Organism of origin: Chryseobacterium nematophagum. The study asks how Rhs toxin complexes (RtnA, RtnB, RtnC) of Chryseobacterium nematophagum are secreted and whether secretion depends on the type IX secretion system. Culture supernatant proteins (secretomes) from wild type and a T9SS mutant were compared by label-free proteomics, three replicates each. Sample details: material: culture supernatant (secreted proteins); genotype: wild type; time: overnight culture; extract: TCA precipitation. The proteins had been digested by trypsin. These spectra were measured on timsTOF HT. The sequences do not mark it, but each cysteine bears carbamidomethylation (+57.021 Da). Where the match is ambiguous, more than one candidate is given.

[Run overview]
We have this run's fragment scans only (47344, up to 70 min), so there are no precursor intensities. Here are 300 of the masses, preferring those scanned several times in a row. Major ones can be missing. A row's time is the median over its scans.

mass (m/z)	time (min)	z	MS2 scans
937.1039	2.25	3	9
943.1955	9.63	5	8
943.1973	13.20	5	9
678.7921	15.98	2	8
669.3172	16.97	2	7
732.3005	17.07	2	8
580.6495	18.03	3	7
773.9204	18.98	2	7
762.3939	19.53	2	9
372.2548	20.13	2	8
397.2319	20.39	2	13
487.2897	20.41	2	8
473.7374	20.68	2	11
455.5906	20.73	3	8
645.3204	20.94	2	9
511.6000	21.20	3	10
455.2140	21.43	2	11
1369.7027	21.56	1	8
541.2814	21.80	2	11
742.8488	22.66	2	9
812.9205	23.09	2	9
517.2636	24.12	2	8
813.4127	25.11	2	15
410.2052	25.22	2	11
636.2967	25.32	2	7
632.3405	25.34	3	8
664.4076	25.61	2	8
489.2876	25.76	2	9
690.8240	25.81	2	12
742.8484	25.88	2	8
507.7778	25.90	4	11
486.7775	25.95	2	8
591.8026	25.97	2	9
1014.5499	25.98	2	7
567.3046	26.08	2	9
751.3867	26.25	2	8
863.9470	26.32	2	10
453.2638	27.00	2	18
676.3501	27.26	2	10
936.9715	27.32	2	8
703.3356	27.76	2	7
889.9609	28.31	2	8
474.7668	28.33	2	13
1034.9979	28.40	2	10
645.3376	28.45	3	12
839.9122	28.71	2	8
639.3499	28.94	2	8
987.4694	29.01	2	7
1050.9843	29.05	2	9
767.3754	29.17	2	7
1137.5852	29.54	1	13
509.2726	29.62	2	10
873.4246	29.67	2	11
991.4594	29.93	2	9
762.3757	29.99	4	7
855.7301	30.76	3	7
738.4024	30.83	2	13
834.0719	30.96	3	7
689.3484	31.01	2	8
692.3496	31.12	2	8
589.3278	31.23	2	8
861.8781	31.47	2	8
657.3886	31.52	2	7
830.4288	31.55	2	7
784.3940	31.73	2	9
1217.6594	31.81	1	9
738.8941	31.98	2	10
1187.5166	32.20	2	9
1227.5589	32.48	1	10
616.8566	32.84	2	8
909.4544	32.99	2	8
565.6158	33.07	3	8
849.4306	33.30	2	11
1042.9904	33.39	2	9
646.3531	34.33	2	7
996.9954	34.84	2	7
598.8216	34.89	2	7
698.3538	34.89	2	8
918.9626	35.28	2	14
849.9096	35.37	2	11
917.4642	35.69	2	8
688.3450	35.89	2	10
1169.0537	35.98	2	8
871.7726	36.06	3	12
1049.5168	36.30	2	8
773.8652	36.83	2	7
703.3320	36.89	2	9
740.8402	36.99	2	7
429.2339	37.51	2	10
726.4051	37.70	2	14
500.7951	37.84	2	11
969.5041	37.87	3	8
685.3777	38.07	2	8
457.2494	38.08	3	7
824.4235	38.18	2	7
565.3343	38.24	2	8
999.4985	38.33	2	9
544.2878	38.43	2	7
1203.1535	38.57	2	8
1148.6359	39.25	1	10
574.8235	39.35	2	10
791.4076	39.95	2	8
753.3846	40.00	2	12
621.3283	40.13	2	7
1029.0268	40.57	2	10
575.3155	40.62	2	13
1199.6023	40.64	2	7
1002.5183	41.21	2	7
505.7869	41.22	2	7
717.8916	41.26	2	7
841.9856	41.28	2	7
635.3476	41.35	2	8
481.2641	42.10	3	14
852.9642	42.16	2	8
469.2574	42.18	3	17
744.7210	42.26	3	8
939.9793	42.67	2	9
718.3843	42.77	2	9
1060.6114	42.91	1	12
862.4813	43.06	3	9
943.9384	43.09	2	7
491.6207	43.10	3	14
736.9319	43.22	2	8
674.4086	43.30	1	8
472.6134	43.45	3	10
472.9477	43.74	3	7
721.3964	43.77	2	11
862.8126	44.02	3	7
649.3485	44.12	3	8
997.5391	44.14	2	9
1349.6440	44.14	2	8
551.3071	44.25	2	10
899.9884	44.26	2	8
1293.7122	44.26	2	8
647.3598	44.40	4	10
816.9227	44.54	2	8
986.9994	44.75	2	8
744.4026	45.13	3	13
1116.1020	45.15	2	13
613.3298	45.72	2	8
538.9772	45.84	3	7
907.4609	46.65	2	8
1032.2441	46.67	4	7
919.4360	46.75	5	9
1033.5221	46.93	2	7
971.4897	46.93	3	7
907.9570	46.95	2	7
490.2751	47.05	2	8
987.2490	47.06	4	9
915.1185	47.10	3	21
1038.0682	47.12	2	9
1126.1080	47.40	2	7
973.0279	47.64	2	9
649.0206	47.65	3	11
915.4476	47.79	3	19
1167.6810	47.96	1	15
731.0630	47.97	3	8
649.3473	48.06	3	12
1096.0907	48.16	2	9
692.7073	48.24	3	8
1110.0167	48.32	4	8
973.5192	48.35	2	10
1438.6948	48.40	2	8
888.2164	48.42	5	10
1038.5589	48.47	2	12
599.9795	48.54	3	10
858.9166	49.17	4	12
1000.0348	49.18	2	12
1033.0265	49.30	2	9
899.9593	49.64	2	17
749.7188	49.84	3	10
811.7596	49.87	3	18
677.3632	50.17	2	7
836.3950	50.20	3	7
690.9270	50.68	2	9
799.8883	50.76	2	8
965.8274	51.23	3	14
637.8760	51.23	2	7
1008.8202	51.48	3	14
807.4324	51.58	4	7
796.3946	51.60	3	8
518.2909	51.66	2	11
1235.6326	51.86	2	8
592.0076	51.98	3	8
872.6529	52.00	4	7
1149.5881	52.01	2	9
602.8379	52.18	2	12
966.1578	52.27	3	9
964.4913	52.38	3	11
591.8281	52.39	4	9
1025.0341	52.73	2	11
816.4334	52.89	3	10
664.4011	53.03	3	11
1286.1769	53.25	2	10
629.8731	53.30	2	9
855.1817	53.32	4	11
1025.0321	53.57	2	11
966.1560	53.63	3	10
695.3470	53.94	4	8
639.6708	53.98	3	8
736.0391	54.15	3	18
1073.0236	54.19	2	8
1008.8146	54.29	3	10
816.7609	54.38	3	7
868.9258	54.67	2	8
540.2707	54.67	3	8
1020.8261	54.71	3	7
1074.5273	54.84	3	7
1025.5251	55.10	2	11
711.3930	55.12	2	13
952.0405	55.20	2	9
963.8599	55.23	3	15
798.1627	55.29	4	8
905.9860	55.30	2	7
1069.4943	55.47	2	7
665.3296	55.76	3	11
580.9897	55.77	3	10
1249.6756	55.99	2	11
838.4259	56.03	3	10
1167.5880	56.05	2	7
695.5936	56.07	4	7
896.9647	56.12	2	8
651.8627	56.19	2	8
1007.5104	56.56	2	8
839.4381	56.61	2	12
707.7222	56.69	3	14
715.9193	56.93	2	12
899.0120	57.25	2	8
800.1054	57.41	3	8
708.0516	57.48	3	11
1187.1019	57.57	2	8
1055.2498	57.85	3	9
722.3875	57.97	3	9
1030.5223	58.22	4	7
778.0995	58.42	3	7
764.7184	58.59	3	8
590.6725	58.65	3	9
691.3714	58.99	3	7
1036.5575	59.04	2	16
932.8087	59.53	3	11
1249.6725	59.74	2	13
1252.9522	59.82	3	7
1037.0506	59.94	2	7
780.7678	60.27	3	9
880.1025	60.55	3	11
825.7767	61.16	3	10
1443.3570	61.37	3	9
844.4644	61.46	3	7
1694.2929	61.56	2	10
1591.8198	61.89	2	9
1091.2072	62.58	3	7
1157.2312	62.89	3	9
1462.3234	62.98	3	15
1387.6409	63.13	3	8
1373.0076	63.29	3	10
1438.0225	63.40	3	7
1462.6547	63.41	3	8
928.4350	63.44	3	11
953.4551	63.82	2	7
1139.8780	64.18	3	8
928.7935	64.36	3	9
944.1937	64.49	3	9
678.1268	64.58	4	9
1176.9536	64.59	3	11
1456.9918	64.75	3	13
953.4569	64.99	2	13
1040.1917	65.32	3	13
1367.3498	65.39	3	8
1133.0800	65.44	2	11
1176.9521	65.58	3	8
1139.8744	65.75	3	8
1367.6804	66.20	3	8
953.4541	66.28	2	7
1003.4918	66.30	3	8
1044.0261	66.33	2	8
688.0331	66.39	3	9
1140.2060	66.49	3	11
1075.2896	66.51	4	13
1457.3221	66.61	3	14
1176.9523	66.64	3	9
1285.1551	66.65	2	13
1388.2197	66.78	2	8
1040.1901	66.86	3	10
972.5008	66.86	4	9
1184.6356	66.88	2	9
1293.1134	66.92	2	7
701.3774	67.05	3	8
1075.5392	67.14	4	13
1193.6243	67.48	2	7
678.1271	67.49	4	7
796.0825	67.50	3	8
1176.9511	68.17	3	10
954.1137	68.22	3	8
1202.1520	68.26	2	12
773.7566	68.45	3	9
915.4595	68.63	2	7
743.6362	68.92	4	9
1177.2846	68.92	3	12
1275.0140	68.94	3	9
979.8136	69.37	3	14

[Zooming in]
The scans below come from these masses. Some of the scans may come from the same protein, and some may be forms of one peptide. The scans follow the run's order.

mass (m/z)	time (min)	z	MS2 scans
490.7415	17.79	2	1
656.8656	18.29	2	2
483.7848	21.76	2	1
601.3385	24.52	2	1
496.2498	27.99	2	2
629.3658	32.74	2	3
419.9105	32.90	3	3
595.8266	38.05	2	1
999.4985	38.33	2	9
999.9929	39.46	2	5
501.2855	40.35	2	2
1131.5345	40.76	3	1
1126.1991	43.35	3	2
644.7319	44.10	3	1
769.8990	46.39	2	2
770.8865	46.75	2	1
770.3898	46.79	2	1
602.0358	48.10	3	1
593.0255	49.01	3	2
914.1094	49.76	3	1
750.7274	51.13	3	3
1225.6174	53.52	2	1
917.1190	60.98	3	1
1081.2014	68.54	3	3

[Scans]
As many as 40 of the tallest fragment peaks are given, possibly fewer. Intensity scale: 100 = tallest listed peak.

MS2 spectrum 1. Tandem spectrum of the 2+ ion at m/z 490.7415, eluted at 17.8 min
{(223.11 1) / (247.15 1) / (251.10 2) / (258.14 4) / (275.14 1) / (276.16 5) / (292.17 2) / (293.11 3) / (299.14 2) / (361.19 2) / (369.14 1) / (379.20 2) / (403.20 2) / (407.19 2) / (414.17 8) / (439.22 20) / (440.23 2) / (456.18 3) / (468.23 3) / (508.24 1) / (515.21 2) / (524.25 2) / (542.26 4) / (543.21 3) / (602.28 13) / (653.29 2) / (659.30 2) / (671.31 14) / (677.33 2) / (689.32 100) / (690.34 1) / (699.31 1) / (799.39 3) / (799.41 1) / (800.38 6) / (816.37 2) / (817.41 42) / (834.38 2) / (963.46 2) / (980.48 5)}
Candidate: YKSYYEK
Confidence: 0.99
Protein: T9SS C-terminal target domain-containing protein (D1632_09290, A0A3M7LDS2)
Annotated peaks:
{(223.11 1) "int SY-CO" / (247.15 1) "?" / (251.10 2) "int SY" / (258.14 4) "y2-H2O" / (275.14 1) "b2-NH3" / (276.16 5) "y2" / (292.17 2) "b2" / (293.11 3) "int YE" / (299.14 2) "?" / (361.19 2) "b3-H2O" / (369.14 1) "?" / (379.20 2) "b3" / (403.20 2) "?" / (407.19 2) "?" / (414.17 8) "int SYY" / (439.22 20) "y3" / (440.23 2) "?" / (456.18 3) "int YYE" / (468.23 3) "?" / (508.24 1) "?" / (515.21 2) "?" / (524.25 2) "b4-H2O" / (542.26 4) "b4" / (543.21 3) "int SYYE" / (602.28 13) "y4" / (653.29 2) "?" / (659.30 2) "?" / (671.31 14) "y5-H2O" / (677.33 2) "?" / (689.32 100) "y5" / (690.34 1) "?" / (699.31 1) "?" / (799.39 3) "y6-H2O" / (799.41 1) "?" / (800.38 6) "y6-NH3" / (816.37 2) "?" / (817.41 42) "y6" / (834.38 2) "b6" / (963.46 2) "?" / (980.48 5) "parent"}

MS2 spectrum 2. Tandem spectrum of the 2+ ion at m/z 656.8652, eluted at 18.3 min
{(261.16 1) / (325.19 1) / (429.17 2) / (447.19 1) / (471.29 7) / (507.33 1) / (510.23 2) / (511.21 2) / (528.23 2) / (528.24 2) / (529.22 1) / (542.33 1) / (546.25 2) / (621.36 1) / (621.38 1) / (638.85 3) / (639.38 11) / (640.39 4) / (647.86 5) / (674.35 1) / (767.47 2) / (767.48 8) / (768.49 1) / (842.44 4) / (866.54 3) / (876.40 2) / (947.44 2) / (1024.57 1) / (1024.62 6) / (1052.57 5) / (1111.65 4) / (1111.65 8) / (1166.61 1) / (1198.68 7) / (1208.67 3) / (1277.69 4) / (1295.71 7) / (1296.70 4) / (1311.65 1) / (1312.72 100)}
Candidate: NSSGTVKPAPINK
Confidence: 0.99
Protein: T9SS C-terminal target domain-containing protein (D1632_09290, A0A3M7LDS2)
Annotated peaks:
{(261.16 1) "y2" / (325.19 1) "int PIN" / (429.17 2) "b5-H2O" / (447.19 1) "b5" / (471.29 7) "y4" / (507.33 1) "?" / (510.23 2) "?" / (511.21 2) "?" / (528.23 2) "?" / (528.24 2) "b6-H2O" / (529.22 1) "b6-NH3" / (542.33 1) "y5" / (546.25 2) "b6" / (621.36 1) "?" / (621.38 1) "?" / (638.85 3) "?" / (639.38 11) "y6" / (640.39 4) "?" / (647.86 5) "parent-H2O 2+" / (674.35 1) "b7" / (767.47 2) "?" / (767.48 8) "y7" / (768.49 1) "?" / (842.44 4) "b9" / (866.54 3) "y8" / (876.40 2) "?" / (947.44 2) "?" / (1024.57 1) "a11" / (1024.62 6) "y10" / (1052.57 5) "b11" / (1111.65 4) "y11" / (1111.65 8) "?" / (1166.61 1) "b12" / (1198.68 7) "y12" / (1208.67 3) "?" / (1277.69 4) "?" / (1295.71 7) "?" / (1296.70 4) "?" / (1311.65 1) "?" / (1312.72 100) "parent"}

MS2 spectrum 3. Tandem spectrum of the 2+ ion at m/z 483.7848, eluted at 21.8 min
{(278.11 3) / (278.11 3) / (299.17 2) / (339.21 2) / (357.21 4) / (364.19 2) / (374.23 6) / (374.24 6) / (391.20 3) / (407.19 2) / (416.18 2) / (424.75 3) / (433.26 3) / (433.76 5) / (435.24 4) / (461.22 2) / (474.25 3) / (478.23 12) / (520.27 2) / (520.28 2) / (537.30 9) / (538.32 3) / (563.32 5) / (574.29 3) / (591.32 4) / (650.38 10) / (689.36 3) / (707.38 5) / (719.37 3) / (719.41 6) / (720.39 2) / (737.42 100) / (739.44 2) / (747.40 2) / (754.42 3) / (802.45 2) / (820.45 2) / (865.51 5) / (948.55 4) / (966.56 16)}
Candidate: TKSIYNLK
Confidence: 0.99
Protein: Uncharacterized protein (D1632_03385, A0A3M7LFZ5)
Annotated peaks:
{(278.11 3) "?" / (278.11 3) "int YN" / (299.17 2) "b3-H2O" / (339.21 2) "?" / (357.21 4) "y3-NH3" / (364.19 2) "?" / (374.23 6) "?" / (374.24 6) "y3" / (391.20 3) "int IYN" / (407.19 2) "?" / (416.18 2) "?" / (424.75 3) "y7-NH3 2+" / (433.26 3) "y7 2+" / (433.76 5) "?" / (435.24 4) "?" / (461.22 2) "?" / (474.25 3) "?" / (478.23 12) "int SIYN" / (520.27 2) "y4-NH3" / (520.28 2) "?" / (537.30 9) "y4" / (538.32 3) "?" / (563.32 5) "?" / (574.29 3) "?" / (591.32 4) "?" / (650.38 10) "y5" / (689.36 3) "b6-H2O" / (707.38 5) "b6" / (719.37 3) "?" / (719.41 6) "y6-H2O" / (720.39 2) "y6-NH3" / (737.42 100) "y6" / (739.44 2) "?" / (747.40 2) "?" / (754.42 3) "?" / (802.45 2) "b7-H2O" / (820.45 2) "b7" / (865.51 5) "y7" / (948.55 4) "?" / (966.56 16) "parent"}

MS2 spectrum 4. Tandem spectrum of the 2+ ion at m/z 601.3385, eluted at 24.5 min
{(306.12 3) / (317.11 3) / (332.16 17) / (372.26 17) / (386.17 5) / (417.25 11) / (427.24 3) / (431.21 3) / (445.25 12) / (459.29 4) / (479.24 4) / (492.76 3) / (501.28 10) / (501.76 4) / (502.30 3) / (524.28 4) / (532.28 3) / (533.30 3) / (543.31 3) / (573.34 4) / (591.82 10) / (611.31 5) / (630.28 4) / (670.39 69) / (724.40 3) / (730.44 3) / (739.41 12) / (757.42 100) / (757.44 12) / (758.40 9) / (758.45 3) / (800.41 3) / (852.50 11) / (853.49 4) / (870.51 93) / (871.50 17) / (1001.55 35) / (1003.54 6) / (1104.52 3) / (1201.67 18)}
Candidate: SLMLSPNSPKK
Confidence: 0.99
Protein: Uncharacterized protein (D1632_03385, A0A3M7LFZ5)
Annotated peaks:
{(306.12 3) "?" / (317.11 3) "?" / (332.16 17) "b3" / (372.26 17) "y3" / (386.17 5) "int SPNS" / (417.25 11) "a4" / (427.24 3) "b4-H2O" / (431.21 3) "?" / (445.25 12) "b4" / (459.29 4) "y4" / (479.24 4) "?" / (492.76 3) "y9-NH3 2+" / (501.28 10) "y9 2+" / (501.76 4) "?" / (502.30 3) "?" / (524.28 4) "int PNSPK" / (532.28 3) "b5" / (533.30 3) "?" / (543.31 3) "?" / (573.34 4) "y5" / (591.82 10) "?" / (611.31 5) "?" / (630.28 4) "?" / (670.39 69) "y6" / (724.40 3) "?" / (730.44 3) "?" / (739.41 12) "y7-H2O" / (757.42 100) "y7" / (757.44 12) "?" / (758.40 9) "?" / (758.45 3) "?" / (800.41 3) "?" / (852.50 11) "y8-H2O" / (853.49 4) "y8-NH3" / (870.51 93) "y8" / (871.50 17) "?" / (1001.55 35) "y9" / (1003.54 6) "?" / (1104.52 3) "?" / (1201.67 18) "parent"}

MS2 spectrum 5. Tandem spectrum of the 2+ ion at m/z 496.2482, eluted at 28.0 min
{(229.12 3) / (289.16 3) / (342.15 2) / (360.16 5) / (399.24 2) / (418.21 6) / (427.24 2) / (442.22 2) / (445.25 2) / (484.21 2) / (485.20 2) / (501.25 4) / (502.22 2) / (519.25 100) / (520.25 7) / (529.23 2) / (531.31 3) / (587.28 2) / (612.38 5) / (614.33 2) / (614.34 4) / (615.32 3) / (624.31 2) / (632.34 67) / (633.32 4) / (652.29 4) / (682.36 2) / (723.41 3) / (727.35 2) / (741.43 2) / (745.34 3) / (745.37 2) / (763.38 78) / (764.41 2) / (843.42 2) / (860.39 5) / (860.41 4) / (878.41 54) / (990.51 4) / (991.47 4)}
Candidate: LDMITENR
Confidence: 0.99
Protein: Uncharacterized protein (D1632_03385, A0A3M7LFZ5)
Annotated peaks:
{(229.12 3) "b2" / (289.16 3) "y2" / (342.15 2) "b3-H2O" / (360.16 5) "b3" / (399.24 2) "?" / (418.21 6) "y3" / (427.24 2) "?" / (442.22 2) "?" / (445.25 2) "?" / (484.21 2) "?" / (485.20 2) "?" / (501.25 4) "y4-H2O" / (502.22 2) "y4-NH3" / (519.25 100) "y4" / (520.25 7) "?" / (529.23 2) "?" / (531.31 3) "?" / (587.28 2) "?" / (612.38 5) "?" / (614.33 2) "y5-H2O" / (614.34 4) "?" / (615.32 3) "y5-NH3" / (624.31 2) "?" / (632.34 67) "y5" / (633.32 4) "?" / (652.29 4) "?" / (682.36 2) "?" / (723.41 3) "?" / (727.35 2) "?" / (741.43 2) "?" / (745.34 3) "?" / (745.37 2) "y6-H2O" / (763.38 78) "y6" / (764.41 2) "?" / (843.42 2) "?" / (860.39 5) "y7-H2O" / (860.41 4) "?" / (878.41 54) "y7" / (990.51 4) "?" / (991.47 4) "?"}

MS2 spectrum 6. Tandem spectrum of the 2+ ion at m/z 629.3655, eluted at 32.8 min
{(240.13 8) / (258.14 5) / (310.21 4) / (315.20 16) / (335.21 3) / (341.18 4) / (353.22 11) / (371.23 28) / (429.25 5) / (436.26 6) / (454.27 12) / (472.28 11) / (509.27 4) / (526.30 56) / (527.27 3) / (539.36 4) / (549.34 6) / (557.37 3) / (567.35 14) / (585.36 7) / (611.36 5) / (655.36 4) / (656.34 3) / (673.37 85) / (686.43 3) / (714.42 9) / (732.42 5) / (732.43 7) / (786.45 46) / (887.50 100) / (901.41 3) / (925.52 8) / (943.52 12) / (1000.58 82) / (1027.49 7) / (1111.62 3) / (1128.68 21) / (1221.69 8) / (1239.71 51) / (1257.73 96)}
Candidate: EKLTIFPNPAK
Confidence: 0.99
Protein: T9SS C-terminal target domain-containing protein (D1632_09290, A0A3M7LDS2)
Annotated peaks:
{(240.13 8) "b2-H2O" / (258.14 5) "b2" / (310.21 4) "?" / (315.20 16) "y3" / (335.21 3) "?" / (341.18 4) "?" / (353.22 11) "b3-H2O" / (371.23 28) "b3" / (429.25 5) "y4" / (436.26 6) "?" / (454.27 12) "b4-H2O" / (472.28 11) "b4" / (509.27 4) "y5-NH3" / (526.30 56) "y5" / (527.27 3) "?" / (539.36 4) "?" / (549.34 6) "?" / (557.37 3) "a5" / (567.35 14) "b5-H2O" / (585.36 7) "b5" / (611.36 5) "?" / (655.36 4) "?" / (656.34 3) "y6-NH3" / (673.37 85) "y6" / (686.43 3) "?" / (714.42 9) "b6-H2O" / (732.42 5) "?" / (732.43 7) "b6" / (786.45 46) "y7" / (887.50 100) "y8" / (901.41 3) "?" / (925.52 8) "b8-H2O" / (943.52 12) "b8" / (1000.58 82) "y9" / (1027.49 7) "?" / (1111.62 3) "b10" / (1128.68 21) "y10" / (1221.69 8) "?" / (1239.71 51) "?" / (1257.73 96) "parent"}

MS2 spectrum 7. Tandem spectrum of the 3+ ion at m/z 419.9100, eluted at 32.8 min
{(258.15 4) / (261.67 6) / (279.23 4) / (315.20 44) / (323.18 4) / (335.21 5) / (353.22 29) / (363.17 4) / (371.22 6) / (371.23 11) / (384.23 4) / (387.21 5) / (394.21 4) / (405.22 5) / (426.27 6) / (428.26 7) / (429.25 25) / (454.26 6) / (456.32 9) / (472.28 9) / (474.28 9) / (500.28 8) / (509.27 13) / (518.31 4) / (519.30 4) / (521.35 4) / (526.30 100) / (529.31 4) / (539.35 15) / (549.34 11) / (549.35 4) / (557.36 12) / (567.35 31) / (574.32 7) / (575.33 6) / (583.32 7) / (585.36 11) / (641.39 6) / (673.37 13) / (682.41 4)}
Same neutral mass as scan 6, at another charge and at about the same time. Shared peaks include that scan's b2, b3, b4, b5, y3, y4, y5 and y6.
Candidate: EKLTIFPNPAK
Confidence: 0.99
Protein: T9SS C-terminal target domain-containing protein (D1632_09290, A0A3M7LDS2)
Annotated peaks:
{(258.15 4) "b2" / (261.67 6) "?" / (279.23 4) "?" / (315.20 44) "y3" / (323.18 4) "?" / (335.21 5) "?" / (353.22 29) "b3-H2O" / (363.17 4) "?" / (371.22 6) "?" / (371.23 11) "b3" / (384.23 4) "?" / (387.21 5) "?" / (394.21 4) "?" / (405.22 5) "?" / (426.27 6) "?" / (428.26 7) "?" / (429.25 25) "y4" / (454.26 6) "b4-H2O" / (456.32 9) "int KLTI" / (472.28 9) "b4" / (474.28 9) "?" / (500.28 8) "?" / (509.27 13) "y5-NH3" / (518.31 4) "?" / (519.30 4) "?" / (521.35 4) "?" / (526.30 100) "y5" / (529.31 4) "?" / (539.35 15) "?" / (549.34 11) "?" / (549.35 4) "?" / (557.36 12) "?" / (567.35 31) "b5-H2O" / (574.32 7) "?" / (575.33 6) "?" / (583.32 7) "?" / (585.36 11) "b5" / (641.39 6) "?" / (673.37 13) "y6" / (682.41 4) "?"}

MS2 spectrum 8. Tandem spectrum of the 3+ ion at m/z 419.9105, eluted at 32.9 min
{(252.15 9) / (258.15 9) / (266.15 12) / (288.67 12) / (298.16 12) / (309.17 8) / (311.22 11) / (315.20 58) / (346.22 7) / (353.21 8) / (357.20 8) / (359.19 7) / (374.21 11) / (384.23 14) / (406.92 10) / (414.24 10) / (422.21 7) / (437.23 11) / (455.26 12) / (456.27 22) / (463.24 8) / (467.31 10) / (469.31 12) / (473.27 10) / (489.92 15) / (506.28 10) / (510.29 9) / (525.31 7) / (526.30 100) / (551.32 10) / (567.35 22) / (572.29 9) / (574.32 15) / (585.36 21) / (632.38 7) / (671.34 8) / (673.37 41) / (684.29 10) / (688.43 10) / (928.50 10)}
Same precursor as scan 7 and at about the same time. Recurring here: that scan's b2, b5, y3, y5 and y6.
Candidate: EKLTIFPNPAK
Confidence: 0.90
Protein: T9SS C-terminal target domain-containing protein (D1632_09290, A0A3M7LDS2)
Annotated peaks:
{(252.15 9) "?" / (258.15 9) "b2" / (266.15 12) "?" / (288.67 12) "?" / (298.16 12) "?" / (309.17 8) "?" / (311.22 11) "?" / (315.20 58) "y3" / (346.22 7) "?" / (353.21 8) "b3-H2O" / (357.20 8) "?" / (359.19 7) "?" / (374.21 11) "?" / (384.23 14) "?" / (406.92 10) "?" / (414.24 10) "parent-NH3 3+" / (422.21 7) "?" / (437.23 11) "?" / (455.26 12) "?" / (456.27 22) "?" / (463.24 8) "?" / (467.31 10) "?" / (469.31 12) "?" / (473.27 10) "?" / (489.92 15) "?" / (506.28 10) "?" / (510.29 9) "?" / (525.31 7) "?" / (526.30 100) "y5" / (551.32 10) "?" / (567.35 22) "b5-H2O" / (572.29 9) "?" / (574.32 15) "?" / (585.36 21) "b5" / (632.38 7) "?" / (671.34 8) "?" / (673.37 41) "y6" / (684.29 10) "?" / (688.43 10) "?" / (928.50 10) "?"}

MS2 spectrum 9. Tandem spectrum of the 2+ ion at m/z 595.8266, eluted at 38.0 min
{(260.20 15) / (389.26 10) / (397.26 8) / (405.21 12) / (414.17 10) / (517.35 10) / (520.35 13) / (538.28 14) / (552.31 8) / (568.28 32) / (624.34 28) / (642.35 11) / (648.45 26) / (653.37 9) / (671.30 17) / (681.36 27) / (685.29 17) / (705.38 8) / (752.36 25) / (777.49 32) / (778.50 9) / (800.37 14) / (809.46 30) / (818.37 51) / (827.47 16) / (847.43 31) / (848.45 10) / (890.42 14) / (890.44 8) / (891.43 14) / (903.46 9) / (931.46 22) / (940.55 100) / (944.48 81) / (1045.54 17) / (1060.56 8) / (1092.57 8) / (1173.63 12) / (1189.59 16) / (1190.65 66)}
Candidate: SYYEKFIKI
Confidence: 0.99
Protein: T9SS C-terminal target domain-containing protein (D1632_09290, A0A3M7LDS2)
Annotated peaks:
{(260.20 15) "y2" / (389.26 10) "int KFI" / (397.26 8) "?" / (405.21 12) "int EKF" / (414.17 10) "b3" / (517.35 10) "?" / (520.35 13) "y4" / (538.28 14) "?" / (552.31 8) "y8 2+" / (568.28 32) "int YEKF" / (624.34 28) "?" / (642.35 11) "?" / (648.45 26) "y5" / (653.37 9) "?" / (671.30 17) "b5" / (681.36 27) "?" / (685.29 17) "?" / (705.38 8) "?" / (752.36 25) "?" / (777.49 32) "y6" / (778.50 9) "?" / (800.37 14) "b6-H2O" / (809.46 30) "?" / (818.37 51) "b6" / (827.47 16) "?" / (847.43 31) "?" / (848.45 10) "?" / (890.42 14) "?" / (890.44 8) "?" / (891.43 14) "?" / (903.46 9) "a7" / (931.46 22) "b7" / (940.55 100) "y7" / (944.48 81) "?" / (1045.54 17) "?" / (1060.56 8) "?" / (1092.57 8) "?" / (1173.63 12) "?" / (1189.59 16) "?" / (1190.65 66) "parent"}

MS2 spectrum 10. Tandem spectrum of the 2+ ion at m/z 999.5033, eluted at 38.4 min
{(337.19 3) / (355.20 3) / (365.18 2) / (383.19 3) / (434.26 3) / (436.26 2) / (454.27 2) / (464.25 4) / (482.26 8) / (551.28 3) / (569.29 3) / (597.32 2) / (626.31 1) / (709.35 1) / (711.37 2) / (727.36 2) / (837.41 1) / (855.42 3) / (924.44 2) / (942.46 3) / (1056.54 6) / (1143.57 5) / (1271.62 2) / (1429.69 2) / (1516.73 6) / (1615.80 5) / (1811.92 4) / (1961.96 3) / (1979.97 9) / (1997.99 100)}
Candidate: EGPVVSGTQSPFTNYSVTK
Confidence: 0.99
Protein: Uncharacterized protein (D1632_03385, A0A3M7LFZ5)
Annotated peaks:
{(337.19 3) "?" / (355.20 3) "a4" / (365.18 2) "b4-H2O" / (383.19 3) "b4" / (434.26 3) "y4" / (436.26 2) "?" / (454.27 2) "a5" / (464.25 4) "b5-H2O" / (482.26 8) "b5" / (551.28 3) "b6-H2O" / (569.29 3) "b6" / (597.32 2) "y5" / (626.31 1) "b7" / (709.35 1) "b8-H2O" / (711.37 2) "y6" / (727.36 2) "b8" / (837.41 1) "b9-H2O" / (855.42 3) "b9" / (924.44 2) "b10-H2O" / (942.46 3) "b10" / (1056.54 6) "y9" / (1143.57 5) "y10" / (1271.62 2) "y11" / (1429.69 2) "y13" / (1516.73 6) "y14" / (1615.80 5) "y15" / (1811.92 4) "y17" / (1961.96 3) "?" / (1979.97 9) "?" / (1997.99 100) "parent"}

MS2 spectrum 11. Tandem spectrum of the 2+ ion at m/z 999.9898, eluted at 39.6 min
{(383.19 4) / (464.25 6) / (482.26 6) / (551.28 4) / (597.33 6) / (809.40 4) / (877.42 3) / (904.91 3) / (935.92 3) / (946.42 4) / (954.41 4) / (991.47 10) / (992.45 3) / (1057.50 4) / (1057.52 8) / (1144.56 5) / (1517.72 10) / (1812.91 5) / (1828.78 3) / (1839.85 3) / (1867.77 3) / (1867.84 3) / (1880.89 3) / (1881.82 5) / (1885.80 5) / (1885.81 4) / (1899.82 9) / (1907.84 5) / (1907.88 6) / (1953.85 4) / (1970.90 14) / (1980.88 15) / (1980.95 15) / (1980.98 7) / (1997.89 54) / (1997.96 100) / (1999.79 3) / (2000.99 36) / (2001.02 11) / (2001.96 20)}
Against scan 10, the neutral mass is about 0.97 Da heavier. Shared peaks include scan 10's b4, b5 and y5. Shifted by that mass: that scan's y9 to 1057.52, y10 to 1144.56, y14 to 1517.72, y17 to 1812.91.
Candidate: EGPVVSGTQSPFTN[+0.9840]YSVTK
Confidence: 0.85
Protein: Uncharacterized protein (D1632_03385, A0A3M7LFZ5)
Annotated peaks:
{(383.19 4) "b4" / (464.25 6) "b5-H2O" / (482.26 6) "b5" / (551.28 4) "b6-H2O" / (597.33 6) "y5" / (809.40 4) "?" / (877.42 3) "?" / (904.91 3) "?" / (935.92 3) "?" / (946.42 4) "?" / (954.41 4) "?" / (991.47 10) "parent-NH3 2+" / (992.45 3) "?" / (1057.50 4) "?" / (1057.52 8) "y9" / (1144.56 5) "y10" / (1517.72 10) "y14" / (1812.91 5) "y17" / (1828.78 3) "?" / (1839.85 3) "?" / (1867.77 3) "?" / (1867.84 3) "?" / (1880.89 3) "?" / (1881.82 5) "?" / (1885.80 5) "?" / (1885.81 4) "?" / (1899.82 9) "?" / (1907.84 5) "?" / (1907.88 6) "?" / (1953.85 4) "?" / (1970.90 14) "?" / (1980.88 15) "?" / (1980.95 15) "?" / (1980.98 7) "?" / (1997.89 54) "?" / (1997.96 100) "?" / (1999.79 3) "?" / (2000.99 36) "?" / (2001.02 11) "?" / (2001.96 20) "?"}

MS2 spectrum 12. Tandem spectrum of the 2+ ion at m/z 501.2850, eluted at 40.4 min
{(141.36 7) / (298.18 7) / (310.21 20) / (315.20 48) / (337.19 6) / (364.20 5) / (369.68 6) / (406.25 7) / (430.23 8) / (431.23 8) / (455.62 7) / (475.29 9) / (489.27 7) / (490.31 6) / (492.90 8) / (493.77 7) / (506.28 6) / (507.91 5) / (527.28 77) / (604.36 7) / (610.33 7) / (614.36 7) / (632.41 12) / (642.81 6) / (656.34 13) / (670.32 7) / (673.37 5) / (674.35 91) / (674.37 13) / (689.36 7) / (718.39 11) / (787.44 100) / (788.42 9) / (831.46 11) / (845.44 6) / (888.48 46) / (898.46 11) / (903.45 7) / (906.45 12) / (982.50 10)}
Candidate: LTIFPN[+0.9840]PAK
Confidence: 0.99
Protein: T9SS C-terminal target domain-containing protein (D1632_09290, A0A3M7LDS2)
Annotated peaks:
{(141.36 7) "?" / (298.18 7) "y3-NH3" / (310.21 20) "b3-H2O" / (315.20 48) "y3" / (337.19 6) "?" / (364.20 5) "?" / (369.68 6) "?" / (406.25 7) "?" / (430.23 8) "y4" / (431.23 8) "?" / (455.62 7) "?" / (475.29 9) "b4" / (489.27 7) "?" / (490.31 6) "?" / (492.90 8) "?" / (493.77 7) "?" / (506.28 6) "?" / (507.91 5) "?" / (527.28 77) "y5" / (604.36 7) "?" / (610.33 7) "?" / (614.36 7) "?" / (632.41 12) "?" / (642.81 6) "?" / (656.34 13) "?" / (670.32 7) "?" / (673.37 5) "?" / (674.35 91) "y6" / (674.37 13) "?" / (689.36 7) "?" / (718.39 11) "?" / (787.44 100) "y7" / (788.42 9) "?" / (831.46 11) "?" / (845.44 6) "?" / (888.48 46) "y8" / (898.46 11) "?" / (903.45 7) "?" / (906.45 12) "?" / (982.50 10) "?"}

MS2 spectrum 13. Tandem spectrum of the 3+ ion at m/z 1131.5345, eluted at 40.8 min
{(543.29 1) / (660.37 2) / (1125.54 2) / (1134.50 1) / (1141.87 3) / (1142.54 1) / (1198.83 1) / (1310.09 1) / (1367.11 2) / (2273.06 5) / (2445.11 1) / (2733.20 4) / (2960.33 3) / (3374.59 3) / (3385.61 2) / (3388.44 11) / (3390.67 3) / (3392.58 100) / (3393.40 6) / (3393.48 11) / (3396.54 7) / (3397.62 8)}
Candidate: VFSVGAVDSSGNPSSFTSYGPNSAGM[+15.9949]IKPDGSTR
Confidence: 0.60
Protein: T9SS C-terminal target domain-containing protein (D1632_09290, A0A3M7LDS2), if the peptide is right
Annotated peaks:
{(543.29 1) "b6-H2O" / (660.37 2) "b7" / (1125.54 2) "parent-H2O 3+" / (1134.50 1) "?" / (1141.87 3) "?" / (1142.54 1) "?" / (1198.83 1) "?" / (1310.09 1) "?" / (1367.11 2) "y27 2+" / (2273.06 5) "y22" / (2445.11 1) "?" / (2733.20 4) "y27" / (2960.33 3) "y30" / (3374.59 3) "?" / (3385.61 2) "?" / (3388.44 11) "?" / (3390.67 3) "?" / (3392.58 100) "parent" / (3393.40 6) "?" / (3393.48 11) "?" / (3396.54 7) "?" / (3397.62 8) "?"}

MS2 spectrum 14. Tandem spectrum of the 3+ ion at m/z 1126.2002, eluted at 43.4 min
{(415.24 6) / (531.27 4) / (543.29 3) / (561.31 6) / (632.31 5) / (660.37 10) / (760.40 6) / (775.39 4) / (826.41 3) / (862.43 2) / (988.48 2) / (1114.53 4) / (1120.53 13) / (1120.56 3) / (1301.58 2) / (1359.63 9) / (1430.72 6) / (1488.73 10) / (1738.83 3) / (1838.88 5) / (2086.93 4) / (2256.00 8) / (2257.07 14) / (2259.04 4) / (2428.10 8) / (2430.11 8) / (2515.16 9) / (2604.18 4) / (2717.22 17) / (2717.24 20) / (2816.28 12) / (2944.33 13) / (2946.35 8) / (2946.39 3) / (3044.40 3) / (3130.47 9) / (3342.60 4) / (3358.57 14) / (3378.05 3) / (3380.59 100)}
Candidate: VFSVGAVDSSGNPSSFTSYGPNSAGMIKPDGSTR
Confidence: 0.90
Protein: T9SS C-terminal target domain-containing protein (D1632_09290, A0A3M7LDS2)
Annotated peaks:
{(415.24 6) "b4-H2O" / (531.27 4) "y10 2+" / (543.29 3) "b6-H2O" / (561.31 6) "b6" / (632.31 5) "y6" / (660.37 10) "b7" / (760.40 6) "y7" / (775.39 4) "b8" / (826.41 3) "?" / (862.43 2) "b9" / (988.48 2) "b11-H2O" / (1114.53 4) "?" / (1120.53 13) "b12" / (1120.56 3) "?" / (1301.58 2) "y26 2+" / (1359.63 9) "?" / (1430.72 6) "y14" / (1488.73 10) "?" / (1738.83 3) "?" / (1838.88 5) "y18" / (2086.93 4) "?" / (2256.00 8) "?" / (2257.07 14) "y22" / (2259.04 4) "?" / (2428.10 8) "y24" / (2430.11 8) "?" / (2515.16 9) "y25" / (2604.18 4) "?" / (2717.22 17) "y27" / (2717.24 20) "?" / (2816.28 12) "y28" / (2944.33 13) "y30" / (2946.35 8) "?" / (2946.39 3) "?" / (3044.40 3) "?" / (3130.47 9) "y32" / (3342.60 4) "?" / (3358.57 14) "?" / (3378.05 3) "?" / (3380.59 100) "?"}

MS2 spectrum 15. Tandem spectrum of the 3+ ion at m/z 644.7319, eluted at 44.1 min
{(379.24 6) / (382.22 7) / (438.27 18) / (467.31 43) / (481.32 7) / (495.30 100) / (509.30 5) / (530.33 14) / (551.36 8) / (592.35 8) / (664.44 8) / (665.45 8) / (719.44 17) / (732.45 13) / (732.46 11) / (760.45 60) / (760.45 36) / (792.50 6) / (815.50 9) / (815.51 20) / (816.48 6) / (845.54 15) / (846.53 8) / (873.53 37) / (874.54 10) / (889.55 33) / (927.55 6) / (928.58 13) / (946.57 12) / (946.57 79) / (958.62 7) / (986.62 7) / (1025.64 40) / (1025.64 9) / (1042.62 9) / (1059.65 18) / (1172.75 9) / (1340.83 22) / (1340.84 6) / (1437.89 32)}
Candidate: RGAPIPPAILGPQLLYKK
Confidence: 0.99
Protein: Uncharacterized protein (D1632_03385, A0A3M7LFZ5)
Annotated peaks:
{(379.24 6) "int APIP" / (382.22 7) "b4" / (438.27 18) "y3" / (467.31 43) "a5" / (481.32 7) "?" / (495.30 100) "b5" / (509.30 5) "?" / (530.33 14) "y9 2+" / (551.36 8) "y4" / (592.35 8) "b6" / (664.44 8) "y5" / (665.45 8) "?" / (719.44 17) "y13 2+" / (732.45 13) "a8" / (732.46 11) "?" / (760.45 60) "b8" / (760.45 36) "?" / (792.50 6) "y6" / (815.50 9) "?" / (815.51 20) "?" / (816.48 6) "?" / (845.54 15) "?" / (846.53 8) "?" / (873.53 37) "b9" / (874.54 10) "?" / (889.55 33) "y7" / (927.55 6) "?" / (928.58 13) "?" / (946.57 12) "?" / (946.57 79) "y8" / (958.62 7) "a10" / (986.62 7) "b10" / (1025.64 40) "b11-H2O" / (1025.64 9) "?" / (1042.62 9) "y9-NH3" / (1059.65 18) "y9" / (1172.75 9) "y10" / (1340.83 22) "y12" / (1340.84 6) "?" / (1437.89 32) "y13"}

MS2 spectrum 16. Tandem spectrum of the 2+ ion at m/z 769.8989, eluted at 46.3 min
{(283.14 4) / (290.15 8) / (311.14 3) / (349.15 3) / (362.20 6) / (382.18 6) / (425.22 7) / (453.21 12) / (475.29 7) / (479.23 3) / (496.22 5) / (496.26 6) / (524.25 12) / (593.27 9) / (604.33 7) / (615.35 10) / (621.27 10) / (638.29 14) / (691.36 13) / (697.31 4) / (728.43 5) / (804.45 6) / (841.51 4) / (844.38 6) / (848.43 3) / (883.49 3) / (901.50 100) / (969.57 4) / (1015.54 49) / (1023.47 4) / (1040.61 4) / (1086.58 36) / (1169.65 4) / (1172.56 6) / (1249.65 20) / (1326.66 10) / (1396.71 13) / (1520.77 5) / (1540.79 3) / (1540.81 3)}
Candidate: AAFYANPLSELSQK
Confidence: 0.99
Protein: T9SS C-terminal target domain-containing protein (D1632_09290, A0A3M7LDS2)
Annotated peaks:
{(283.14 4) "int FY-CO" / (290.15 8) "b3" / (311.14 3) "int FY" / (349.15 3) "int YAN" / (362.20 6) "y3" / (382.18 6) "int AFY" / (425.22 7) "a4" / (453.21 12) "b4" / (475.29 7) "y4" / (479.23 3) "?" / (496.22 5) "int FYAN" / (496.26 6) "a5" / (524.25 12) "b5" / (593.27 9) "?" / (604.33 7) "y5" / (615.35 10) "?" / (621.27 10) "b6-NH3" / (638.29 14) "b6" / (691.36 13) "y6" / (697.31 4) "?" / (728.43 5) "?" / (804.45 6) "y7" / (841.51 4) "?" / (844.38 6) "?" / (848.43 3) "b8" / (883.49 3) "y8-H2O" / (901.50 100) "y8" / (969.57 4) "?" / (1015.54 49) "y9" / (1023.47 4) "?" / (1040.61 4) "?" / (1086.58 36) "y10" / (1169.65 4) "?" / (1172.56 6) "?" / (1249.65 20) "y11" / (1326.66 10) "?" / (1396.71 13) "y12" / (1520.77 5) "?" / (1540.79 3) "?" / (1540.81 3) "?"}

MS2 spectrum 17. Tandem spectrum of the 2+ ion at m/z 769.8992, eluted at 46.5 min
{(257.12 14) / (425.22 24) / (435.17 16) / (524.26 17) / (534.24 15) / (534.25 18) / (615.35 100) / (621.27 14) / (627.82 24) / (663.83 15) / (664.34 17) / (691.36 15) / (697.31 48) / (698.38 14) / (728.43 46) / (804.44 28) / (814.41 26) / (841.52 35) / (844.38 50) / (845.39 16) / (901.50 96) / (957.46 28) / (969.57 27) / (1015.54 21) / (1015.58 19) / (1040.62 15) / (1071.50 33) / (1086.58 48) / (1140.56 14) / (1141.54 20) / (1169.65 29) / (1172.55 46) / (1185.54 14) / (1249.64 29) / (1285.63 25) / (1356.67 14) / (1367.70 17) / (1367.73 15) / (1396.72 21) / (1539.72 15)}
The same precursor as scan 16 and at about the same time. The peaks in common include scan 16's b5, y6, y7, y8, y9, y10, y11 and y12.
Candidate: AAFYANPLSELSQK
Confidence: 0.99
Protein: T9SS C-terminal target domain-containing protein (D1632_09290, A0A3M7LDS2)
Annotated peaks:
{(257.12 14) "?" / (425.22 24) "?" / (435.17 16) "?" / (524.26 17) "b5" / (534.24 15) "?" / (534.25 18) "?" / (615.35 100) "?" / (621.27 14) "b6-NH3" / (627.82 24) "?" / (663.83 15) "?" / (664.34 17) "?" / (691.36 15) "y6" / (697.31 48) "?" / (698.38 14) "?" / (728.43 46) "?" / (804.44 28) "y7" / (814.41 26) "?" / (841.52 35) "?" / (844.38 50) "?" / (845.39 16) "?" / (901.50 96) "y8" / (957.46 28) "?" / (969.57 27) "?" / (1015.54 21) "y9" / (1015.58 19) "?" / (1040.62 15) "?" / (1071.50 33) "?" / (1086.58 48) "y10" / (1140.56 14) "?" / (1141.54 20) "?" / (1169.65 29) "?" / (1172.55 46) "?" / (1185.54 14) "?" / (1249.64 29) "y11" / (1285.63 25) "?" / (1356.67 14) "?" / (1367.70 17) "?" / (1367.73 15) "?" / (1396.72 21) "y12" / (1539.72 15) "?"}

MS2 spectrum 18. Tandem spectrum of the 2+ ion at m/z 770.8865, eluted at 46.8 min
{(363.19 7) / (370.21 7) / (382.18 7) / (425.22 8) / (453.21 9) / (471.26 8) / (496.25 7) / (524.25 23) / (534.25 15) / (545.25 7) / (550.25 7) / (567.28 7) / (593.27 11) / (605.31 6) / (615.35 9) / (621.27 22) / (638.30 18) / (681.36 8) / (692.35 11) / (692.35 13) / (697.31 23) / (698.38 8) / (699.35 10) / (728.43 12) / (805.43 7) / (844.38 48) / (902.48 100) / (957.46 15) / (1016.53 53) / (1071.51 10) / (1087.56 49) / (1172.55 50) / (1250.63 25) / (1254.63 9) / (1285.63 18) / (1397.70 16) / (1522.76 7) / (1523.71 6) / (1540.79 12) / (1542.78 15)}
Candidate: AAFYANPLSELSQ[+0.9840]K at M+1
Confidence: 0.90
Protein: T9SS C-terminal target domain-containing protein (D1632_09290, A0A3M7LDS2)
Annotated peaks:
{(363.19 7) "y3" / (370.21 7) "?" / (382.18 7) "int AFY" / (425.22 8) "a4" / (453.21 9) "b4" / (471.26 8) "?" / (496.25 7) "a5" / (524.25 23) "b5" / (534.25 15) "?" / (545.25 7) "?" / (550.25 7) "?" / (567.28 7) "?" / (593.27 11) "?" / (605.31 6) "y5" / (615.35 9) "?" / (621.27 22) "b6-NH3" / (638.30 18) "b6" / (681.36 8) "?" / (692.35 11) "y6" / (692.35 13) "?" / (697.31 23) "?" / (698.38 8) "?" / (699.35 10) "y12 2+" / (728.43 12) "?" / (805.43 7) "y7" / (844.38 48) "?" / (902.48 100) "y8" / (957.46 15) "?" / (1016.53 53) "y9" / (1071.51 10) "?" / (1087.56 49) "y10" / (1172.55 50) "?" / (1250.63 25) "y11" / (1254.63 9) "?" / (1285.63 18) "?" / (1397.70 16) "y12" / (1522.76 7) "?" / (1523.71 6) "?" / (1540.79 12) "?" / (1542.78 15) "?"}

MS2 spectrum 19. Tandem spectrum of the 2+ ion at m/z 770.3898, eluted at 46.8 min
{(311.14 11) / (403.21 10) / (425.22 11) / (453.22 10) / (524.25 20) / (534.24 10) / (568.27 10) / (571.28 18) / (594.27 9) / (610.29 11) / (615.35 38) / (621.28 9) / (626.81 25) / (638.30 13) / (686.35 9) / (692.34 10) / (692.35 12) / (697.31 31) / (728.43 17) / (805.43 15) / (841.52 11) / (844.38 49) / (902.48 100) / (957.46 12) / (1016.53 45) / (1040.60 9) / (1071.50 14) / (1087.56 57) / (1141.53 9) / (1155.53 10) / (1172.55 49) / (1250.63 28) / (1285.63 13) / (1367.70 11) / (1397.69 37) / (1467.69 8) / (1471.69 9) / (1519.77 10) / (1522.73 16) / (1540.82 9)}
Relative to scan 17, this peptide measures about 0.98 Da heavier. Shared peaks include scan 17's b5. Shifted by that mass: that scan's y6 to 692.35, y7 to 805.43, y8 to 902.48, y9 to 1016.53, y10 to 1087.56.
Candidate: AAFYANPLSELSQ[+0.9840]K
Confidence: 0.90
Protein: T9SS C-terminal target domain-containing protein (D1632_09290, A0A3M7LDS2)
Annotated peaks:
{(311.14 11) "?" / (403.21 10) "?" / (425.22 11) "a4" / (453.22 10) "b4" / (524.25 20) "b5" / (534.24 10) "?" / (568.27 10) "?" / (571.28 18) "?" / (594.27 9) "?" / (610.29 11) "?" / (615.35 38) "?" / (621.28 9) "?" / (626.81 25) "?" / (638.30 13) "b6" / (686.35 9) "?" / (692.34 10) "?" / (692.35 12) "y6" / (697.31 31) "?" / (728.43 17) "?" / (805.43 15) "y7" / (841.52 11) "?" / (844.38 49) "?" / (902.48 100) "y8" / (957.46 12) "?" / (1016.53 45) "y9" / (1040.60 9) "?" / (1071.50 14) "?" / (1087.56 57) "y10" / (1141.53 9) "?" / (1155.53 10) "?" / (1172.55 49) "?" / (1250.63 28) "y11" / (1285.63 13) "?" / (1367.70 11) "?" / (1397.69 37) "y12" / (1467.69 8) "?" / (1471.69 9) "?" / (1519.77 10) "?" / (1522.73 16) "?" / (1540.82 9) "?"}

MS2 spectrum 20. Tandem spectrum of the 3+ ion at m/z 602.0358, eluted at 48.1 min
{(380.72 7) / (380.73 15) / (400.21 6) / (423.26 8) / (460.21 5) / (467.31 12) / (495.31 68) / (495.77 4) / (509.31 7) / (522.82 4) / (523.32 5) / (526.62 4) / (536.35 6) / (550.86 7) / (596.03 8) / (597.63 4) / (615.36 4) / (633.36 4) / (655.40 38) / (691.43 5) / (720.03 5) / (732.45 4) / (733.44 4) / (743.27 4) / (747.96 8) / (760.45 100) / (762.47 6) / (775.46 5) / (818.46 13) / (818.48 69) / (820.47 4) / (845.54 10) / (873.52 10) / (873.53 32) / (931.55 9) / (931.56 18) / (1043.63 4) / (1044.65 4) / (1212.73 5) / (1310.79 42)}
Compared with scan 15, the neutral mass is about 128.09 Da lighter. Recurring here: scan 15's b5, b8 and b9. Moved by the same mass: scan 15's y4 to 423.26 (y3 here), y5 to 536.35 (y4 here), y8 to 818.48 (y7 here), y9 to 931.56 (y8 here), y10 to 1044.65 (y9 here).
Candidate: RGAPIPPAILGPQLLYK
Confidence: 0.99
Protein: Uncharacterized protein (D1632_03385, A0A3M7LFZ5)
Annotated peaks:
{(380.72 7) "b8 2+" / (380.73 15) "?" / (400.21 6) "?" / (423.26 8) "y3" / (460.21 5) "?" / (467.31 12) "a5" / (495.31 68) "b5" / (495.77 4) "?" / (509.31 7) "?" / (522.82 4) "y9 2+" / (523.32 5) "y9 2+ M+1" / (526.62 4) "?" / (536.35 6) "y4" / (550.86 7) "?" / (596.03 8) "parent-H2O 3+" / (597.63 4) "?" / (615.36 4) "int PQLLY" / (633.36 4) "?" / (655.40 38) "y12 2+" / (691.43 5) "b14 2+" / (720.03 5) "?" / (732.45 4) "a8" / (733.44 4) "?" / (743.27 4) "?" / (747.96 8) "b15 2+" / (760.45 100) "b8" / (762.47 6) "?" / (775.46 5) "?" / (818.46 13) "?" / (818.48 69) "y7" / (820.47 4) "?" / (845.54 10) "a9" / (873.52 10) "?" / (873.53 32) "b9" / (931.55 9) "?" / (931.56 18) "y8" / (1043.63 4) "b11" / (1044.65 4) "y9" / (1212.73 5) "y11" / (1310.79 42) "?"}

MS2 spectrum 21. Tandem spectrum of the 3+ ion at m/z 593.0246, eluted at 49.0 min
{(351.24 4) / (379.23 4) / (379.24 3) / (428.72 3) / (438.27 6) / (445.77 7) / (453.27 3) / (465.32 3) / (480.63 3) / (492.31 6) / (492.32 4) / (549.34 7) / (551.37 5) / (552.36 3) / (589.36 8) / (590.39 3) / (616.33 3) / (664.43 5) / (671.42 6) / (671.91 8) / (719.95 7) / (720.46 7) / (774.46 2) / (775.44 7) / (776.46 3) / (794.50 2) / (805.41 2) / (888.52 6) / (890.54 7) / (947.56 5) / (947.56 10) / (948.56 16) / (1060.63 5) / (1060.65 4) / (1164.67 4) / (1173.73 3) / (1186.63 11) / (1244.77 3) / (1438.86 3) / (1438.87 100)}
Candidate: GAPIPPAILGPQ[+0.9840]LLYKK
Confidence: 0.90
Protein: Uncharacterized protein (D1632_03385, A0A3M7LFZ5)
Annotated peaks:
{(351.24 4) "?" / (379.23 4) "?" / (379.24 3) "int APIP" / (428.72 3) "?" / (438.27 6) "y3" / (445.77 7) "y7 2+" / (453.27 3) "int PQ[+0.9840]LL" / (465.32 3) "?" / (480.63 3) "?" / (492.31 6) "?" / (492.32 4) "int PPAIL" / (549.34 7) "int PPAILG" / (551.37 5) "?" / (552.36 3) "?" / (589.36 8) "?" / (590.39 3) "?" / (616.33 3) "int PQ[+0.9840]LLY" / (664.43 5) "y5" / (671.42 6) "y12 2+" / (671.91 8) "y12 2+ M+1" / (719.95 7) "?" / (720.46 7) "?" / (774.46 2) "?" / (775.44 7) "?" / (776.46 3) "y6-NH3" / (794.50 2) "?" / (805.41 2) "?" / (888.52 6) "?" / (890.54 7) "y7" / (947.56 5) "y8" / (947.56 10) "?" / (948.56 16) "?" / (1060.63 5) "y9" / (1060.65 4) "?" / (1164.67 4) "?" / (1173.73 3) "y10" / (1186.63 11) "?" / (1244.77 3) "y11" / (1438.86 3) "?" / (1438.87 100) "y13"}

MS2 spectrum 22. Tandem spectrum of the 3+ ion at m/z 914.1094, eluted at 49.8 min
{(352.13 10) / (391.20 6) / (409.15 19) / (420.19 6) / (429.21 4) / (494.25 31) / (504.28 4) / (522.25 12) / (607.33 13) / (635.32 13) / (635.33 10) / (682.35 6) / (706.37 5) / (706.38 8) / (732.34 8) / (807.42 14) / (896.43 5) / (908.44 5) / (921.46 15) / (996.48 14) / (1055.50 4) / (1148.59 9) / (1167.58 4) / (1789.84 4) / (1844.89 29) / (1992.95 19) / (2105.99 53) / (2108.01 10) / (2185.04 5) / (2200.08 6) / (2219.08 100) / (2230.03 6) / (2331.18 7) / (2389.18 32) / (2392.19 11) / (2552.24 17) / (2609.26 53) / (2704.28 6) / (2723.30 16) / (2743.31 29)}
Candidate: MGYGILNFGNFYTNNLNTSENTKK
Confidence: 0.99
Protein: T9SS C-terminal target domain-containing protein (D1632_09290, A0A3M7LDS2)
Annotated peaks:
{(352.13 10) "b3" / (391.20 6) "int GYGI" / (409.15 19) "b4" / (420.19 6) "?" / (429.21 4) "?" / (494.25 31) "a5" / (504.28 4) "?" / (522.25 12) "b5" / (607.33 13) "a6" / (635.32 13) "b6" / (635.33 10) "?" / (682.35 6) "y12 2+" / (706.37 5) "?" / (706.38 8) "y6" / (732.34 8) "b7-NH3" / (807.42 14) "y7" / (896.43 5) "b8" / (908.44 5) "parent-NH3 3+" / (921.46 15) "y8" / (996.48 14) "y17 2+" / (1055.50 4) "?" / (1148.59 9) "y10" / (1167.58 4) "?" / (1789.84 4) "?" / (1844.89 29) "y16" / (1992.95 19) "?" / (2105.99 53) "y18" / (2108.01 10) "?" / (2185.04 5) "?" / (2200.08 6) "?" / (2219.08 100) "y19" / (2230.03 6) "?" / (2331.18 7) "?" / (2389.18 32) "y21" / (2392.19 11) "?" / (2552.24 17) "y22" / (2609.26 53) "y23" / (2704.28 6) "?" / (2723.30 16) "?" / (2743.31 29) "?"}

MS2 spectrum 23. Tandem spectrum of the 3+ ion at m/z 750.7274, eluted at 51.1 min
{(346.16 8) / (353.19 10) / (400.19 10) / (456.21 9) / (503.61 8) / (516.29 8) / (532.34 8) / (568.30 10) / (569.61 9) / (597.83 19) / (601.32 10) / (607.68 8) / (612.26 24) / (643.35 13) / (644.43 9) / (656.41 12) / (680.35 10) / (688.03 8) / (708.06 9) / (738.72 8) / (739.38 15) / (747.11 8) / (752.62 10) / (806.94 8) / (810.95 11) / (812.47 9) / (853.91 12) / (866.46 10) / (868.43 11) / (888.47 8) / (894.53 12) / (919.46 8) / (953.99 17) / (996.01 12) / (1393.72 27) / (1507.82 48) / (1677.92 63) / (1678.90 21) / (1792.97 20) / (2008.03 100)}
Candidate: EITDNGILAEYHYSGLLLTK
Confidence: 0.90
Protein: Uncharacterized protein (D1632_03385, A0A3M7LFZ5)
Annotated peaks:
{(346.16 8) "?" / (353.19 10) "?" / (400.19 10) "?" / (456.21 9) "?" / (503.61 8) "?" / (516.29 8) "y9 2+" / (532.34 8) "?" / (568.30 10) "?" / (569.61 9) "?" / (597.83 19) "y10 2+" / (601.32 10) "?" / (607.68 8) "?" / (612.26 24) "b6-H2O" / (643.35 13) "?" / (644.43 9) "y6" / (656.41 12) "?" / (680.35 10) "?" / (688.03 8) "?" / (708.06 9) "?" / (738.72 8) "?" / (739.38 15) "?" / (747.11 8) "?" / (752.62 10) "?" / (806.94 8) "?" / (810.95 11) "y14 2+" / (812.47 9) "?" / (853.91 12) "?" / (866.46 10) "?" / (868.43 11) "?" / (888.47 8) "?" / (894.53 12) "y8" / (919.46 8) "?" / (953.99 17) "y17 2+" / (996.01 12) "y18-NH3 2+" / (1393.72 27) "?" / (1507.82 48) "y13" / (1677.92 63) "y15" / (1678.90 21) "?" / (1792.97 20) "?" / (2008.03 100) "y18"}

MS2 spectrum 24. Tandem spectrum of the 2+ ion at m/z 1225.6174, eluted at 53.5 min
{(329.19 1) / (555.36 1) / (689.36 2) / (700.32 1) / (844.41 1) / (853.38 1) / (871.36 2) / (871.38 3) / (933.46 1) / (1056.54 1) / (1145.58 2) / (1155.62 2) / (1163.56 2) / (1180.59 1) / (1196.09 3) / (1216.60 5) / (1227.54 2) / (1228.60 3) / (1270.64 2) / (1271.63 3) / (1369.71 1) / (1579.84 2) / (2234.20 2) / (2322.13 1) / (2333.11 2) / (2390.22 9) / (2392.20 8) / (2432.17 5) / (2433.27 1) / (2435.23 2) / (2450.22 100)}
Candidate: NLLDEDGNPLVDVNDNTGLIGPR
Confidence: 0.90
Protein: Uncharacterized protein (D1632_03385, A0A3M7LFZ5)
Annotated peaks:
{(329.19 1) "y3" / (555.36 1) "y5" / (689.36 2) "?" / (700.32 1) "b6" / (844.41 1) "?" / (853.38 1) "b8-H2O" / (871.36 2) "?" / (871.38 3) "b8" / (933.46 1) "y18 2+" / (1056.54 1) "y10" / (1145.58 2) "?" / (1155.62 2) "y11" / (1163.56 2) "b11-NH3" / (1180.59 1) "b11" / (1196.09 3) "?" / (1216.60 5) "parent-H2O 2+" / (1227.54 2) "?" / (1228.60 3) "?" / (1270.64 2) "y12" / (1271.63 3) "y12 M+1" / (1369.71 1) "y13" / (1579.84 2) "y15" / (2234.20 2) "?" / (2322.13 1) "?" / (2333.11 2) "?" / (2390.22 9) "?" / (2392.20 8) "?" / (2432.17 5) "?" / (2433.27 1) "?" / (2435.23 2) "?" / (2450.22 100) "parent"}

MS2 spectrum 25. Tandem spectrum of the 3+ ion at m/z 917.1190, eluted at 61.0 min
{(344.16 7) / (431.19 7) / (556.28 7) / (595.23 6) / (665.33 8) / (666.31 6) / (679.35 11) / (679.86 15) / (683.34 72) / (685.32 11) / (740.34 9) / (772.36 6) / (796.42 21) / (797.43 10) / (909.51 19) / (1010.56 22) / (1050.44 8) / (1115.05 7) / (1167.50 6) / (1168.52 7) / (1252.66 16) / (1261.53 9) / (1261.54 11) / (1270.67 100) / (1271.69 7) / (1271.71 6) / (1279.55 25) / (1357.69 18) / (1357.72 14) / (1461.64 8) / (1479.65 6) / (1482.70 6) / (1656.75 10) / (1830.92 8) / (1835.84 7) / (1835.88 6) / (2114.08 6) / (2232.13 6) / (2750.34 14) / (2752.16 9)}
Candidate: LGYSYTSYDTQISPYTLLPFEYK
Confidence: 0.90
Protein: Uncharacterized protein (D1632_03385, A0A3M7LFZ5)
Annotated peaks:
{(344.16 7) "?" / (431.19 7) "?" / (556.28 7) "?" / (595.23 6) "?" / (665.33 8) "y5-H2O" / (666.31 6) "y5-NH3" / (679.35 11) "y11 2+" / (679.86 15) "?" / (683.34 72) "y5" / (685.32 11) "b6" / (740.34 9) "?" / (772.36 6) "?" / (796.42 21) "y6" / (797.43 10) "?" / (909.51 19) "y7" / (1010.56 22) "y8" / (1050.44 8) "b9" / (1115.05 7) "?" / (1167.50 6) "?" / (1168.52 7) "?" / (1252.66 16) "y10-H2O" / (1261.53 9) "?" / (1261.54 11) "b11-H2O" / (1270.67 100) "y10" / (1271.69 7) "?" / (1271.71 6) "?" / (1279.55 25) "b11" / (1357.69 18) "y11" / (1357.72 14) "?" / (1461.64 8) "b13-H2O" / (1479.65 6) "b13" / (1482.70 6) "?" / (1656.75 10) "?" / (1830.92 8) "?" / (1835.84 7) "?" / (1835.88 6) "?" / (2114.08 6) "?" / (2232.13 6) "?" / (2750.34 14) "?" / (2752.16 9) "?"}

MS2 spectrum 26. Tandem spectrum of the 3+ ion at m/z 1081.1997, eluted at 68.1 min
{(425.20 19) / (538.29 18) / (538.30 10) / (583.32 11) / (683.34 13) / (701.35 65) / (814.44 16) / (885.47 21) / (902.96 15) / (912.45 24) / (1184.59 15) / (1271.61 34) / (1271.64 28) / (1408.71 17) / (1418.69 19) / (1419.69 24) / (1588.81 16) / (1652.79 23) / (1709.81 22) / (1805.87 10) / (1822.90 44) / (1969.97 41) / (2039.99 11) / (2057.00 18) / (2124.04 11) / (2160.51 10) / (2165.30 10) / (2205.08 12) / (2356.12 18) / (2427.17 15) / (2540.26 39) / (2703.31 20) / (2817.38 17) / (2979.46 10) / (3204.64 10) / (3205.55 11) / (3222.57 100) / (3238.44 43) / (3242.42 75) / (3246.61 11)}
Candidate: no reliable match
Some peaks fit a peptide that may have been co-isolated: FREAGNFTISLEGTEGLFSNGQAIYLYDK, charge 3, m/z 1080.87; its peaks: y3 425.20, y4 538.29, y5 701.35, y6 814.44, y7 885.47, y10 1184.59, y11 1271.64, y12 1418.69, y14 1588.81, b15 1652.79, b16 1709.81, b17 1822.90, b18 1969.97, b19 2057.00, y20 2205.08, b22 2356.12, b23 2427.17, b24 2540.26, b25 2703.31, b27 2979.46

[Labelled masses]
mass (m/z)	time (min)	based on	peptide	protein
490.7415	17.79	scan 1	YKSYYEK	T9SS C-terminal target domain-containing protein (A0A3M7LDS2)
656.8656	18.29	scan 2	NSSGTVKPAPINK	T9SS C-terminal target domain-containing protein (A0A3M7LDS2)
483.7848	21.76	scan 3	TKSIYNLK	Uncharacterized protein (A0A3M7LFZ5)
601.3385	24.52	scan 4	SLMLSPNSPKK	Uncharacterized protein (A0A3M7LFZ5)
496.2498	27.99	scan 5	LDMITENR	Uncharacterized protein (A0A3M7LFZ5)
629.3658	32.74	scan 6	EKLTIFPNPAK	T9SS C-terminal target domain-containing protein (A0A3M7LDS2)
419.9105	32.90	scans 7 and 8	EKLTIFPNPAK	T9SS C-terminal target domain-containing protein (A0A3M7LDS2)
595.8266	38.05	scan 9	SYYEKFIKI	T9SS C-terminal target domain-containing protein (A0A3M7LDS2)
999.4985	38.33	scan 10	EGPVVSGTQSPFTNYSVTK	Uncharacterized protein (A0A3M7LFZ5)
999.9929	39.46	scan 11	EGPVVSGTQSPFTN[+0.9840]YSVTK	Uncharacterized protein (A0A3M7LFZ5)
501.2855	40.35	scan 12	LTIFPN[+0.9840]PAK	T9SS C-terminal target domain-containing protein (A0A3M7LDS2)
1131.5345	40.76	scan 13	VFSVGAVDSSGNPSSFTSYGPNSAGM[+15.9949]IKPDGSTR (uncertain)	T9SS C-terminal target domain-containing protein (A0A3M7LDS2), if the peptide is right
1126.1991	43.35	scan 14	VFSVGAVDSSGNPSSFTSYGPNSAGMIKPDGSTR	T9SS C-terminal target domain-containing protein (A0A3M7LDS2)
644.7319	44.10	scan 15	RGAPIPPAILGPQLLYKK	Uncharacterized protein (A0A3M7LFZ5)
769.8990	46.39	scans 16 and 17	AAFYANPLSELSQK	T9SS C-terminal target domain-containing protein (A0A3M7LDS2)
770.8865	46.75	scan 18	AAFYANPLSELSQ[+0.9840]K at M+1	T9SS C-terminal target domain-containing protein (A0A3M7LDS2)
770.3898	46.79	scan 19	AAFYANPLSELSQ[+0.9840]K	T9SS C-terminal target domain-containing protein (A0A3M7LDS2)
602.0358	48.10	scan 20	RGAPIPPAILGPQLLYK	Uncharacterized protein (A0A3M7LFZ5)
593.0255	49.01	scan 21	GAPIPPAILGPQ[+0.9840]LLYKK	Uncharacterized protein (A0A3M7LFZ5)
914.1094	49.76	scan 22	MGYGILNFGNFYTNNLNTSENTKK	T9SS C-terminal target domain-containing protein (A0A3M7LDS2)
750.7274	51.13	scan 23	EITDNGILAEYHYSGLLLTK	Uncharacterized protein (A0A3M7LFZ5)
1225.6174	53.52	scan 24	NLLDEDGNPLVDVNDNTGLIGPR	Uncharacterized protein (A0A3M7LFZ5)
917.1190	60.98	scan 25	LGYSYTSYDTQISPYTLLPFEYK	Uncharacterized protein (A0A3M7LFZ5)
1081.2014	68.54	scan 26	unlabelled	-

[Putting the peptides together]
- Scans 1, 2, 6, 7, 8, 9, 12, 14, 16, 17, 18, 19 and 22: 8 peptides of T9SS C-terminal target domain-containing protein (D1632_09290, A0A3M7LDS2). These scans cover residues 34-47, 118-130, 345-378, 440-474 and 525-535 of its 535 residues. Scan 13 may belong here too.
- Scans 3, 4, 5, 10, 11, 15, 20, 21, 23, 24 and 25: 10 peptides of Uncharacterized protein (D1632_03385, A0A3M7LFZ5). These scans cover residues 22-44, 49-68, 122-129, 134-159, 174-192, 222-244 and 258-268 of its 309 residues.